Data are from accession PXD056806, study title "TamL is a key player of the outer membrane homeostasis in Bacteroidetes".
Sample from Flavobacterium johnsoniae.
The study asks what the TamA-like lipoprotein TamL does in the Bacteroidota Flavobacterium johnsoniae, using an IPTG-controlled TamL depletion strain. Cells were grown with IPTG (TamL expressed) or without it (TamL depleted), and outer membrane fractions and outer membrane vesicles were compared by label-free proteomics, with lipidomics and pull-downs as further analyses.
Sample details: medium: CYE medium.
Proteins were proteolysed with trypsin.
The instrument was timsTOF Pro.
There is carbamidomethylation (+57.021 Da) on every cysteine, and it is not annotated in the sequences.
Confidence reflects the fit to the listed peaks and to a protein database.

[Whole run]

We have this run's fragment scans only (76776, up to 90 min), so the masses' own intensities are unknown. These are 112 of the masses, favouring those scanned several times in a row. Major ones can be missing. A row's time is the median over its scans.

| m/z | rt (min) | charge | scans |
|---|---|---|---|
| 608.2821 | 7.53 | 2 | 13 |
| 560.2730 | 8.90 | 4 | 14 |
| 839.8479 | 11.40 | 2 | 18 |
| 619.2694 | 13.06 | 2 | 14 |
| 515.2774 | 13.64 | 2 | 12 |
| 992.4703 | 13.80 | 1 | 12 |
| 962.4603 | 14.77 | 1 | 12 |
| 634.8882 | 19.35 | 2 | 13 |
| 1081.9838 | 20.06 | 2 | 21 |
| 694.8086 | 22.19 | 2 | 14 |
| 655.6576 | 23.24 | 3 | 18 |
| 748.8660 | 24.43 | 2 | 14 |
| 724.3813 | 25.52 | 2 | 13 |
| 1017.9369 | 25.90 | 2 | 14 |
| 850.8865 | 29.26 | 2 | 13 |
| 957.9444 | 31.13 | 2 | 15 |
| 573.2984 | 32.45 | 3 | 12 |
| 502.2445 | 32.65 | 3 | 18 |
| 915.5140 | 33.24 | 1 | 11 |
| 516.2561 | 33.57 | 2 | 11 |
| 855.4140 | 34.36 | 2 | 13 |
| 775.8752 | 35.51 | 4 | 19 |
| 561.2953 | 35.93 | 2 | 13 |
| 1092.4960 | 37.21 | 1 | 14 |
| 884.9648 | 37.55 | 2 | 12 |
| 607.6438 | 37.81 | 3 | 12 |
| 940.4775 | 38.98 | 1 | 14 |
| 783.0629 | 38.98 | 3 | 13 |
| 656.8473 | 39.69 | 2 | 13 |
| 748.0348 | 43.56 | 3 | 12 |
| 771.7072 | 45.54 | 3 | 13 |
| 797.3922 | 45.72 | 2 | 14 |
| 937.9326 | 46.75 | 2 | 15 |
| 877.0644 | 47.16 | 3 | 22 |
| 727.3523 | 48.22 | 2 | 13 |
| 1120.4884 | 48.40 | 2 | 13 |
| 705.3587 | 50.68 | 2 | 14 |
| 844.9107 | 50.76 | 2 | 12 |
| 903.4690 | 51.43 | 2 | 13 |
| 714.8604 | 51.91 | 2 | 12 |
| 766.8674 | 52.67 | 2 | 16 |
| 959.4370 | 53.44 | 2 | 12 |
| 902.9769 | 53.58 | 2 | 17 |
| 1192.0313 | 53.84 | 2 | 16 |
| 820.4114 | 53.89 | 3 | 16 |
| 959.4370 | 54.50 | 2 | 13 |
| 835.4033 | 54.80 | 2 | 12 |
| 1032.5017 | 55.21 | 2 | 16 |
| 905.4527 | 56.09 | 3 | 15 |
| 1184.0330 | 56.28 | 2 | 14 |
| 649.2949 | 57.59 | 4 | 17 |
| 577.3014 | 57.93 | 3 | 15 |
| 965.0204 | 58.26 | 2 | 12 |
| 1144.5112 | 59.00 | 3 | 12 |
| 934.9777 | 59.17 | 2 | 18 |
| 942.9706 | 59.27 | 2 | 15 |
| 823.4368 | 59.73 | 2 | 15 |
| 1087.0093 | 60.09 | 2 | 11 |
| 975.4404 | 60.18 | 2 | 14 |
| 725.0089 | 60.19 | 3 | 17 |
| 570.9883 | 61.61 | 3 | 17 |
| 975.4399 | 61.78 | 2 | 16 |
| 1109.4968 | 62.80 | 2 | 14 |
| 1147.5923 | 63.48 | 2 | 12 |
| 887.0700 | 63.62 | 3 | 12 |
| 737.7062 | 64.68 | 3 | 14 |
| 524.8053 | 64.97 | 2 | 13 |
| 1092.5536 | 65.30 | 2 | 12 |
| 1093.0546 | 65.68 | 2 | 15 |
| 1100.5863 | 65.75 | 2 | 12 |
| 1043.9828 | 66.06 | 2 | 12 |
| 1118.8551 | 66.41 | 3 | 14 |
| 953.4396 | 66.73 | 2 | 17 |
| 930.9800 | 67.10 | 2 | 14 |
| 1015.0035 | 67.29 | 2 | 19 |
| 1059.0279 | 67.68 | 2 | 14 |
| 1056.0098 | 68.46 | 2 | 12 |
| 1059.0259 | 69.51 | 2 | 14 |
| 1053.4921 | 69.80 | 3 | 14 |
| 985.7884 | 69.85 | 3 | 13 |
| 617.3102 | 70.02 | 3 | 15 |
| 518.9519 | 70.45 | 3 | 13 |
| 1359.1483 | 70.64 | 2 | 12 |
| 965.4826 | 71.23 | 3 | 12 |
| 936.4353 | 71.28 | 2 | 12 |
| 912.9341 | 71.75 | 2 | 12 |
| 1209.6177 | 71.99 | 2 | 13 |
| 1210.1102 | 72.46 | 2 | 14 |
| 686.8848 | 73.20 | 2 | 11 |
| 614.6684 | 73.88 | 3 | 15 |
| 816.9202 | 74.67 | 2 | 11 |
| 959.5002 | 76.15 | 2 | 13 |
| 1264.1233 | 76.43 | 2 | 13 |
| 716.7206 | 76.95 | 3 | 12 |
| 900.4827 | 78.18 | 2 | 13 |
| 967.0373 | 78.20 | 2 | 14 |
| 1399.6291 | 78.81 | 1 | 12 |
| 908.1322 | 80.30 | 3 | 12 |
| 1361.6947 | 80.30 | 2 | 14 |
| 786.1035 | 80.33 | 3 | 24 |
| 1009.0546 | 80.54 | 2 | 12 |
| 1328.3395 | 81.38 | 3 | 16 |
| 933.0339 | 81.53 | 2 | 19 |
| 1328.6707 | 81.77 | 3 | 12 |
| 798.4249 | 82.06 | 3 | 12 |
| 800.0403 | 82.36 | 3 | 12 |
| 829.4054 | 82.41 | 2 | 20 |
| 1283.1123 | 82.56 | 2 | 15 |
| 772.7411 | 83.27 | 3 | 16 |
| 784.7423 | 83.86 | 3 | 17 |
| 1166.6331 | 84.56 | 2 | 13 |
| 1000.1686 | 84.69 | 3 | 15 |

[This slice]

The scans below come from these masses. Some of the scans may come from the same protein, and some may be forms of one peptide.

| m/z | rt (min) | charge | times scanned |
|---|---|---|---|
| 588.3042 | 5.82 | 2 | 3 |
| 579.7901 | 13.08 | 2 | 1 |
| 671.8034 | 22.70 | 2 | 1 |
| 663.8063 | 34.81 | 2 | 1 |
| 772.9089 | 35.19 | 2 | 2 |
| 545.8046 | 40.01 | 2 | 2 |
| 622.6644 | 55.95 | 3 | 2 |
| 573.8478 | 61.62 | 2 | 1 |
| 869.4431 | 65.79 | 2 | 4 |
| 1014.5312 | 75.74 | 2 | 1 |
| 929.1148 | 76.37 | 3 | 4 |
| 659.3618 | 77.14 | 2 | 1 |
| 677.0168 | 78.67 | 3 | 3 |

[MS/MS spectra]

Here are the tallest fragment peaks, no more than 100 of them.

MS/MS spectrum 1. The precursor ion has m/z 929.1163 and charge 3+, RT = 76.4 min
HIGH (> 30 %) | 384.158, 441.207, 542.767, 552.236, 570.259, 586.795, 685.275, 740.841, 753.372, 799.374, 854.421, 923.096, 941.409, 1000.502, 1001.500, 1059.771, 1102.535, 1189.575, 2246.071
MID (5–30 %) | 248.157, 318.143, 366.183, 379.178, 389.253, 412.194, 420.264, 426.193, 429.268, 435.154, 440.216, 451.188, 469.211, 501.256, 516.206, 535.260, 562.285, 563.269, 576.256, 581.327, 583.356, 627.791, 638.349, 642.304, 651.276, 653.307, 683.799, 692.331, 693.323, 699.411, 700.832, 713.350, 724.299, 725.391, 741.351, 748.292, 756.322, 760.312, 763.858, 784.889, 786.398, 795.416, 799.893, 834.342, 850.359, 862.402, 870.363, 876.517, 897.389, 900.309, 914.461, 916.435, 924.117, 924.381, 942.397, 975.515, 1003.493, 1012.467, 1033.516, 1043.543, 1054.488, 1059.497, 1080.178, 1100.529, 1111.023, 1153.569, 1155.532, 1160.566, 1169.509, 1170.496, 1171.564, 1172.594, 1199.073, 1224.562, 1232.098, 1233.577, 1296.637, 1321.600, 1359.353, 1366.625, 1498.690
Candidate: GTFYTDGQALDITNVSTFTDGYAVTK
Conf.: 0.99
Fragment assignments:
ion	m/z
y2	248.157
b4	469.211
y9^2	501.256
y10-H2O^2	542.767
b5-H2O	552.236
b5	570.259
y5	581.327
y6	638.349
b6	685.275
y13-NH3^2	693.323
b7-H2O	724.299
y7	753.372
y15-H2O^2	799.893
y8	854.421
b8	870.363
y17-NH3^2	914.461
precursor-H2O^3	923.096
b9-NH3	924.381
b9	941.409
y9	1001.500
b10	1054.488
y10	1102.535
b11	1169.509
y11-H2O	1171.564
y11	1189.575
y23-NH3^2	1232.098
b13-NH3	1366.625

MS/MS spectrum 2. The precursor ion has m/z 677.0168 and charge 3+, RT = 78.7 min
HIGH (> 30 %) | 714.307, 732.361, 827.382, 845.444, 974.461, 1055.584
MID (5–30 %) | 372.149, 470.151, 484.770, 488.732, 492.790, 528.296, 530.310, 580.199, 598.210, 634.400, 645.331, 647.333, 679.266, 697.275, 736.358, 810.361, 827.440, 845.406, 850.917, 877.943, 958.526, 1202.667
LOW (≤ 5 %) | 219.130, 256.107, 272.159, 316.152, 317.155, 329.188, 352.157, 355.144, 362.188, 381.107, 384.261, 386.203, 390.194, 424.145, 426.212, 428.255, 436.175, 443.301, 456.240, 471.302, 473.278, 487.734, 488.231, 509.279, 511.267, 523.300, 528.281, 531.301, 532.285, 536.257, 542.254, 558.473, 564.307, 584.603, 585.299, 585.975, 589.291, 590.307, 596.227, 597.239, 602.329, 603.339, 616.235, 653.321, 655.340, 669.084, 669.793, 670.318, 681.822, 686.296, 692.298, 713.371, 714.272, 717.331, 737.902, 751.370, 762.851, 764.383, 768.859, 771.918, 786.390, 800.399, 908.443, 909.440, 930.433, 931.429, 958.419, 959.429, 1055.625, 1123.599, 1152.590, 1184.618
Candidate: N[Deamidated]GAQNEVIFPIISDGNAIR
Conf.: 0.65
Next best: NGAQ[Deamidated]NEVIFPIISDGNAIR, probability 0.20
The doubt is over which residue is modified.
Fragment assignments for the first candidate:
ion	m/z
internal ISD	316.152
b4	372.149
y4	473.278
y10^2	528.296
y5	530.310
b6-NH3	598.210
y6	645.331
b7-NH3	697.275
b7	714.307
y7	732.361
b8-NH3	810.361
b8	827.382
y8-H2O	827.440
y8	845.444
y9	958.526
b9	974.461
y10	1055.584
b11	1184.618
y11	1202.667

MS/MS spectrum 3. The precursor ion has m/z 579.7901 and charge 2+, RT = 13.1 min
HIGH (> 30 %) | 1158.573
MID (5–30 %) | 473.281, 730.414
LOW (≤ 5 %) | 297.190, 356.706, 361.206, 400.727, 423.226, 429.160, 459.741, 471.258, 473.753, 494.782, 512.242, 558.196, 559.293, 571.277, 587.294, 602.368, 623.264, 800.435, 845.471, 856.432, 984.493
Candidate: [Gln->pyro-Glu]-QTTDEKLNAR
Conf.: 0.99
Fragment assignments:
ion	m/z
y6-H2O^2	356.706
y7^2	423.226
b4	429.160
y4	473.281
y8^2	473.753
b5	558.196
precursor-NH3^2	571.277
y6	730.414
precursor	1158.573

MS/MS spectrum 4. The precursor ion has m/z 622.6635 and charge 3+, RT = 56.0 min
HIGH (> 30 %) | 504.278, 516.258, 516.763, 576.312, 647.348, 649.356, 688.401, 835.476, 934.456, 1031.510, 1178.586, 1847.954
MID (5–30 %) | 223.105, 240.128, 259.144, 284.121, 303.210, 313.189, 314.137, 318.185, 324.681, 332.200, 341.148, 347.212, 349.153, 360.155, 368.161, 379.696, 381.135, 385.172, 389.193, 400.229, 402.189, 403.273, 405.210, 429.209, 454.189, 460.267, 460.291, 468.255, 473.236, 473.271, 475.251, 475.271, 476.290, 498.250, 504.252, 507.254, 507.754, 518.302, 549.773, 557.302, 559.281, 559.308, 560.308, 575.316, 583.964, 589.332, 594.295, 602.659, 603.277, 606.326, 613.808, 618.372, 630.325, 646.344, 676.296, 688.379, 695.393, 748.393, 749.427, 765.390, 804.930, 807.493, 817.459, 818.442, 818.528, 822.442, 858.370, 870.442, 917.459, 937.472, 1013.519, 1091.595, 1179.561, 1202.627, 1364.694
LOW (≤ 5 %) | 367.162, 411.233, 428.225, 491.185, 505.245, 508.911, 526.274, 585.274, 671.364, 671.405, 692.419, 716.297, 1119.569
Candidate: KEFVALFPDATATGDKR
Conf.: 0.99
Fragment assignments:
ion	m/z
internal PDA	284.121
y2	303.210
internal FPD	360.155
internal PDAT	385.172
y3-H2O	400.229
b3	405.210
internal LFPD	473.236
y4	475.271
b4	504.278
y10-H2O^2	507.254
y10-NH3^2	507.754
y10^2	516.258
y10^2 iso1	516.763
b5-H2O	557.302
y5-NH3	559.281
b5	575.316
y5	576.312
y6-NH3	630.325
y12^2	646.344
y6	647.348
b6-NH3	671.364
b6	688.401
y7	748.393
y15^2	804.930
b7-H2O	817.459
b7-NH3	818.442
b7	835.476
y9	934.456
y10-H2O	1013.519
y10	1031.510
y11	1178.586
b11-NH3	1202.627

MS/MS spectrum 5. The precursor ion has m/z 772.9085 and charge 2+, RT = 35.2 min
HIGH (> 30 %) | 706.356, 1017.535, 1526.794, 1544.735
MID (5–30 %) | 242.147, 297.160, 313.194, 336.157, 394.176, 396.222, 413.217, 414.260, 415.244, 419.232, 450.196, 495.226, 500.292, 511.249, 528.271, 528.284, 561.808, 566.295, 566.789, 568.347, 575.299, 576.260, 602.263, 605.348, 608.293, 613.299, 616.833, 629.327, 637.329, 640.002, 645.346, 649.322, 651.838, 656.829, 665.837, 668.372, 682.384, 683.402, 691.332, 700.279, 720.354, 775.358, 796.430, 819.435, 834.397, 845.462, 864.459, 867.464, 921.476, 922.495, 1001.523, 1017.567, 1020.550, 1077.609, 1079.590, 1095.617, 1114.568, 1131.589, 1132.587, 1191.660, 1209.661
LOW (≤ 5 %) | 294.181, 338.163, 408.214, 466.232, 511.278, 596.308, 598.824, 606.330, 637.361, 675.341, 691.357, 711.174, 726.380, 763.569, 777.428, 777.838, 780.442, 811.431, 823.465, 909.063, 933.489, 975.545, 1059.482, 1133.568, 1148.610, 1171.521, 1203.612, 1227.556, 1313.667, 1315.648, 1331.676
Candidate: TIQANPTLKQNPGY
Conf.: 0.99
Fragment assignments:
ion	m/z
y3	336.157
b4-H2O	396.222
y4	450.196
b5-NH3	511.249
b5	528.271
y10^2	566.295
internal PTLKQ	568.347
b6-NH3	608.293
b12-NH3^2	645.346
y12-H2O^2	656.829
y12^2	665.837
y6	706.356
b7	726.380
y7	819.435
y9	1017.535
b10-H2O	1077.609
b10	1095.617
y10-NH3	1114.568
y10	1131.589
y10 iso1	1132.587
b11-H2O	1191.660
b11	1209.661
y12-NH3	1313.667

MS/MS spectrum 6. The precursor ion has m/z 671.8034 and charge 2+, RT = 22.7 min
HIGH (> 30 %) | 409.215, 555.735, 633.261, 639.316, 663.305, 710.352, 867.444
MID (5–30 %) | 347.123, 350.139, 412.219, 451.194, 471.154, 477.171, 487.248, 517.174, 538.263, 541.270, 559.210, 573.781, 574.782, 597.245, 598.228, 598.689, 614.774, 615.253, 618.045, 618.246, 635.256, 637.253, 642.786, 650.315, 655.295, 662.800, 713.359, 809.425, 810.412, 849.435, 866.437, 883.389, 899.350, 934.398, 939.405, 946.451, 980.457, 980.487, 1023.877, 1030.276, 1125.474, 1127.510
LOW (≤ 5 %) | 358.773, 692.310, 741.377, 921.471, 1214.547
Candidate: GGTM[Oxidation]NGVATESFR
Conf.: 0.99
Fragment assignments:
ion	m/z
y3	409.215
b5	477.171
b6-NH3	517.174
y4	538.263
y11^2	614.774
b7-H2O	615.253
b7	633.261
y5	639.316
precursor-H2O^2	662.800
precursor-NH3^2	663.305
y6	710.352
y7	809.425
y8	866.437
b10	934.398
y9	980.487
y10	1127.510

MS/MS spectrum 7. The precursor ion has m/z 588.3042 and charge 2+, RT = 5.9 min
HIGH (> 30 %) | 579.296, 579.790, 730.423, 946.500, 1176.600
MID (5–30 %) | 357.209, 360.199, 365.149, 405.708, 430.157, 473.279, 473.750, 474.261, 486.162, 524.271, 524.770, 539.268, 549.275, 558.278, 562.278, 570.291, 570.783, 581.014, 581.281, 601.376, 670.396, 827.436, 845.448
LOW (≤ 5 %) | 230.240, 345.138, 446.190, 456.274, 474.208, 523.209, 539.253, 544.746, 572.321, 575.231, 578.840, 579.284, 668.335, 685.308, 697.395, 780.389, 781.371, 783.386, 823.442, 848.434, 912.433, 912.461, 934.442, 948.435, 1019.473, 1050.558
Compared with scan 3, the neutral mass is about 17.03 Da heavier. Recurring here: scan 3's y4, y6 and y8^2. Moved by the same mass: that scan's b4 to 446.190, b5 to 575.231.
Candidate: QTTDEKLNAR
Conf.: 0.99
Fragment assignments:
ion	m/z
y3	360.199
b4	446.190
y4	473.279
y8^2	473.750
y9^2	524.271
b5	575.231
precursor-H2O^2	579.296
precursor-NH3^2	579.790
y5	601.376
b6-H2O	685.308
y6	730.423
y7-H2O	827.436
y7	845.448
b8-H2O	912.433
y8	946.500

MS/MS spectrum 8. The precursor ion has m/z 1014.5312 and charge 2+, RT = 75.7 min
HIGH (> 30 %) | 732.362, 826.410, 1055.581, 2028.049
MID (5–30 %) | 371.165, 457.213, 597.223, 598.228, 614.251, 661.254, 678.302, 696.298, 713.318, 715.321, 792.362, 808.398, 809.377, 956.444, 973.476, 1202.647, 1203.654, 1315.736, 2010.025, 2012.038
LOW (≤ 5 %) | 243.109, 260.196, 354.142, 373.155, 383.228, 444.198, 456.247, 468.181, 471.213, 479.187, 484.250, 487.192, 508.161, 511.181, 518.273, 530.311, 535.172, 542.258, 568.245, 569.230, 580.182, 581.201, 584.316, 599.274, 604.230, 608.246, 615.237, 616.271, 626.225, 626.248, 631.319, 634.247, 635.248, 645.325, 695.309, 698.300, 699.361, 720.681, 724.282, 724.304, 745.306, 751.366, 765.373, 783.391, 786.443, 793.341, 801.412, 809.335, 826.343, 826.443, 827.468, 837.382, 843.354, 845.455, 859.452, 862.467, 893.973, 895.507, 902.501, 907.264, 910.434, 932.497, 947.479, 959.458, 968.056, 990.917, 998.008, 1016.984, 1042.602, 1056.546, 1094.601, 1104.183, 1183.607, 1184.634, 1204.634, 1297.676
Candidate: NGAQNEVIFPIISDGNAIR
Conf.: 0.99
Fragment assignments:
ion	m/z
b3	243.109
b4-NH3	354.142
b4	371.165
internal NEVI	456.247
b5-NH3	468.181
y5	530.311
b6-NH3	597.223
b6	614.251
y6	645.325
b7-H2O	695.309
b7-NH3	696.298
b7	713.318
y7	732.362
b8-H2O	808.398
b8-NH3	809.377
b8	826.410
y8	845.455
b9-NH3	956.444
b9	973.476
y10	1055.581
b11	1183.607
y11-H2O	1184.634
y11	1202.647
y12	1315.736
precursor	2028.049

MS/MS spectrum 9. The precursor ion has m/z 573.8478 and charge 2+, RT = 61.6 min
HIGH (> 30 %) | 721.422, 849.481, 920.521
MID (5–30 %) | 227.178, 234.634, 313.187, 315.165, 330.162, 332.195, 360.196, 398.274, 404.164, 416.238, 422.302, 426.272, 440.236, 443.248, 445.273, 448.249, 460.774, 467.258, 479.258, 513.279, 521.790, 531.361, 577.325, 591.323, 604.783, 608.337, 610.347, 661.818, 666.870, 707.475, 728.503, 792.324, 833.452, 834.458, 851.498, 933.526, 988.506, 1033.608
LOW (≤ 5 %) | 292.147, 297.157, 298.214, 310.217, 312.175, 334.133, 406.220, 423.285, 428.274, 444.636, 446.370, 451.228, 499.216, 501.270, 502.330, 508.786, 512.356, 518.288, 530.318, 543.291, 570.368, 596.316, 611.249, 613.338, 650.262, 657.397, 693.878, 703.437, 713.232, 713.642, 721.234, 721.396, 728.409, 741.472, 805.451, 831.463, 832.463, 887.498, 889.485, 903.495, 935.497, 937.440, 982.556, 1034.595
Candidate: LLAQIYLNAK
Conf.: 0.99
Fragment assignments:
ion	m/z
b2	227.178
b3	298.214
internal LAQ	313.187
y3-NH3	315.165
y3	332.195
a4	398.274
b4	426.272
y4	445.273
y9-NH3^2	508.786
y5-NH3	591.323
y5	608.337
y6	721.422
y7-NH3	832.463
y7	849.481
y8-NH3	903.495
y8	920.521
b9-H2O	982.556
y9	1033.608

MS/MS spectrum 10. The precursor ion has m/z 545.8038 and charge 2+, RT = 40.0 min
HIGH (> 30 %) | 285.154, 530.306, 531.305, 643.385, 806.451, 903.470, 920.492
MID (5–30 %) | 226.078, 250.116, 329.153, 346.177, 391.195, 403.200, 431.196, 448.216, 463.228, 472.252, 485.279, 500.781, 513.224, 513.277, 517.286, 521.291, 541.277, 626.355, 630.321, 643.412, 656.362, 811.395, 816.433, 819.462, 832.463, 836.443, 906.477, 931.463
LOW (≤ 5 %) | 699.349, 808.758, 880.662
Candidate: AVNYINQIR
Conf.: 0.99
Fragment assignments:
ion	m/z
b3	285.154
internal NYI	391.195
b4-NH3	431.196
b4	448.216
y4-NH3	513.277
y4	530.306
y5-NH3	626.355
y5	643.385
y6	806.451
y7-NH3	903.470
y7	920.492

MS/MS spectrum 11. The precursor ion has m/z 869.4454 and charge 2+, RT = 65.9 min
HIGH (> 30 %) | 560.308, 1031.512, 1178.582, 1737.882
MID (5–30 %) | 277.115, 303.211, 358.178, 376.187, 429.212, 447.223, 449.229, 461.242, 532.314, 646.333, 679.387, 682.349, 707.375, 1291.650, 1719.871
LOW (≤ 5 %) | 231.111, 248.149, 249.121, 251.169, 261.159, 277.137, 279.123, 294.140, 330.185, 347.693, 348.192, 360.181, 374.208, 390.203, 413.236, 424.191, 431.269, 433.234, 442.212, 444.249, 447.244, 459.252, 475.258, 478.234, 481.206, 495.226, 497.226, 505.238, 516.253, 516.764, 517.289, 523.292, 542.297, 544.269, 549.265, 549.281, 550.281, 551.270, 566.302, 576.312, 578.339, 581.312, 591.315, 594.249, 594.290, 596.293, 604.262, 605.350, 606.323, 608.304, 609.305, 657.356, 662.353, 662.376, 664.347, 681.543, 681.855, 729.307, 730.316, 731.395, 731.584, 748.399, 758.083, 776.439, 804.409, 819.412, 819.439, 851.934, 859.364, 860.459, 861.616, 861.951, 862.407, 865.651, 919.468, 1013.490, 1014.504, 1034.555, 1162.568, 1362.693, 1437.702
Relative to scan 4, the neutral mass is about 128.09 Da lighter. Recurring here: that scan's y2, y5, y7, y10, y10^2, y11 and y12^2. Shifted by that mass: scan 4's b3 to 277.115 (b2 here), b4 to 376.187 (b3 here), b5 to 447.223 (b4 here), b6 to 560.308 (b5 here), b7 to 707.375 (b6 here).
Candidate: EFVALFPDATATGDKR
Conf.: 0.99
Fragment assignments:
ion	m/z
a2	249.121
internal LF	261.159
b2	277.115
y2	303.211
a3	348.192
b3-H2O	358.178
b3	376.187
b4-H2O	429.212
b4	447.223
y4	475.258
y10^2	516.253
a5	532.314
b5-H2O	542.297
b5	560.308
y5	576.312
y12^2	646.333
y13^2	681.855
b6	707.375
y14^2	731.395
y7	748.399
y8	819.439
b8	919.468
y10-H2O	1013.490
y10-NH3	1014.504
y10	1031.512
b11	1162.568
y11	1178.582
y12	1291.650
y13	1362.693
precursor	1737.882

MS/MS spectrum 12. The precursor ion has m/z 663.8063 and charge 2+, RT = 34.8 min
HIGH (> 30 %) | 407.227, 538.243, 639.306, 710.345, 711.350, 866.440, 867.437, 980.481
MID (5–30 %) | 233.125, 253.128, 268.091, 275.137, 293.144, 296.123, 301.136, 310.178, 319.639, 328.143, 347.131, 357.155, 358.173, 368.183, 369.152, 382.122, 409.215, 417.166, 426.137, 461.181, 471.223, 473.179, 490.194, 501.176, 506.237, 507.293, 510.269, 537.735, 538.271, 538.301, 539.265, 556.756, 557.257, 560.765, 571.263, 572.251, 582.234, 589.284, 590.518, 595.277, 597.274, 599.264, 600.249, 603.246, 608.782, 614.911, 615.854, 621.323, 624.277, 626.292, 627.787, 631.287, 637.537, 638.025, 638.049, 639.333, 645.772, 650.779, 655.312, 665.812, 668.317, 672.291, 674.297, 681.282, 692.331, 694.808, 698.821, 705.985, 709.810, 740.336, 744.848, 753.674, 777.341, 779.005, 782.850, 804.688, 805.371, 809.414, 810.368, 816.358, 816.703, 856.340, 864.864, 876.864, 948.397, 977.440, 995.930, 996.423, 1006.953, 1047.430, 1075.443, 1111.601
Compared with scan 6, this peptide measures about 15.99 Da lighter. The peaks in common include scan 6's y3, y4, y5, y6, y7, y8 and y9. Shifted by that mass: scan 6's b5 to 461.181.
Candidate: GGTMNGVATESFR
Conf.: 0.99
Fragment assignments:
ion	m/z
y3	409.215
b5	461.181
b6-NH3	501.176
y4	538.271
b7-H2O	599.264
b7-NH3	600.249
y12-H2O^2	626.292
y5	639.306
y6-H2O	692.331
y6	710.345
y7	809.414
y8	866.440
y8 iso1	867.437
y9	980.481

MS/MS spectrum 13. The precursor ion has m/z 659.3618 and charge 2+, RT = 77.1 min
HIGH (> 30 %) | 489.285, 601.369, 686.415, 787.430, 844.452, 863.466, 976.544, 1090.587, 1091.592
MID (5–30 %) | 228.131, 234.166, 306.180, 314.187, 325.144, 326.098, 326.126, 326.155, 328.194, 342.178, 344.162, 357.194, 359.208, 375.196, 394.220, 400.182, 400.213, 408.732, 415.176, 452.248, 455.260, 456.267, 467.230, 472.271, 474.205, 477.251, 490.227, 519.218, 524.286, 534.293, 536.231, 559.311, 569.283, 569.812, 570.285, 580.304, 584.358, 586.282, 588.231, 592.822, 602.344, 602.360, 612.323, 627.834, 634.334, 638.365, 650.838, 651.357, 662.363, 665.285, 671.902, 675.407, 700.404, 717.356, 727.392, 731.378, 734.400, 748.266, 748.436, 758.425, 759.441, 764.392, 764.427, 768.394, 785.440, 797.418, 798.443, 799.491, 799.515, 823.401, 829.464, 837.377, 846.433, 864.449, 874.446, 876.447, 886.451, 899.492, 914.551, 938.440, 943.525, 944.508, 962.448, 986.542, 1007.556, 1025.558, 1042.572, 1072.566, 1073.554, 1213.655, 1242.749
Candidate: NLNLDFILAER
Conf.: 0.99
Fragment assignments:
ion	m/z
b2	228.131
a3	314.187
b3	342.178
y3-H2O	357.194
y3	375.196
b4	455.260
internal NLDF	490.227
b5	570.285
y5	601.369
y10^2	602.344
precursor-NH3^2	650.838
b6	717.356
y6	748.436
y7-NH3	846.433
y7	863.466
b8	943.525
y8	976.544
y9-H2O	1072.566
y9-NH3	1073.554
y9	1090.587

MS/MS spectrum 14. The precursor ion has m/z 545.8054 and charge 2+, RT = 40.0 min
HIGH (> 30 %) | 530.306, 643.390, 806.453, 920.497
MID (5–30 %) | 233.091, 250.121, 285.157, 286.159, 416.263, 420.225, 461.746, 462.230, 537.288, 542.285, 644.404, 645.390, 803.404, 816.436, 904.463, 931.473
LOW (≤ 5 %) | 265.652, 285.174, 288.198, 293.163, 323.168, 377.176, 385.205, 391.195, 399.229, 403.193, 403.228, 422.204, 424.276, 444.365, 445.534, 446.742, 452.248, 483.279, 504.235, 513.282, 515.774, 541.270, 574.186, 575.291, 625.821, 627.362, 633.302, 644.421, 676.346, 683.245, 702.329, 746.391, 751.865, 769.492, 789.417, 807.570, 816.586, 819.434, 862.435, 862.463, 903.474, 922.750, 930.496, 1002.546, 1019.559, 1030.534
The same precursor as scan 10 and at about the same time. Recurring here: that scan's b3, y4, y5, y6 and y7.
Candidate: AVNYINQIR
Conf.: 0.99
Fragment assignments:
ion	m/z
b3	285.157
internal NYI	391.195
y3	416.263
y4-NH3	513.282
y4	530.306
precursor-NH3^2	537.288
y5	643.390
b7	803.404
y6	806.453
y7-NH3	903.474
y7	920.497
y8-NH3	1002.546
y8	1019.559

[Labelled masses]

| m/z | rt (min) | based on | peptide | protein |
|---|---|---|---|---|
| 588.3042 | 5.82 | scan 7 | QTTDEKLNAR | RagB/SusD domain protein (A5FK32) |
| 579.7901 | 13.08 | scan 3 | [Gln->pyro-Glu]-QTTDEKLNAR | RagB/SusD domain protein (A5FK32) |
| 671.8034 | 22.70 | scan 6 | GGTM[Oxidation]NGVATESFR | RagB/SusD domain protein (A5FK32) |
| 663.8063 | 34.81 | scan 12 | GGTMNGVATESFR | RagB/SusD domain protein (A5FK32) |
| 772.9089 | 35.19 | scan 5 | TIQANPTLKQNPGY | RagB/SusD domain protein (A5FK32) |
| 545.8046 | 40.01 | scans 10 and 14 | AVNYINQIR | RagB/SusD domain protein (A5FK32) |
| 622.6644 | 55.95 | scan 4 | KEFVALFPDATATGDKR | RagB/SusD domain protein (A5FK32) |
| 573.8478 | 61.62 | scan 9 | LLAQIYLNAK | RagB/SusD domain protein (A5FK32) |
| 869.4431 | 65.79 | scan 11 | EFVALFPDATATGDKR | RagB/SusD domain protein (A5FK32) |
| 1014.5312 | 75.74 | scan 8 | NGAQNEVIFPIISDGNAIR | RagB/SusD domain protein (A5FK32) |
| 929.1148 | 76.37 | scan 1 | GTFYTDGQALDITNVSTFTDGYAVTK | RagB/SusD domain protein (A5FK32) |
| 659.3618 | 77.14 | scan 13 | NLNLDFILAER | RagB/SusD domain protein (A5FK32) |
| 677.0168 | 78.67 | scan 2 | N[Deamidated]GAQNEVIFPIISDGNAIR (site uncertain) | RagB/SusD domain protein (A5FK32) |

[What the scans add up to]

- Scans 1, 2, 3, 4, 5, 6, 7, 8, 9, 10, 11, 12, 13 and 14: 10 peptides of RagB/SusD domain protein (Fjoh_1406, A5FK32). These scans cover residues 144-153, 244-253, 294-312, 348-390, 439-447, 459-469, 500-512 and 521-534 of its 534 residues.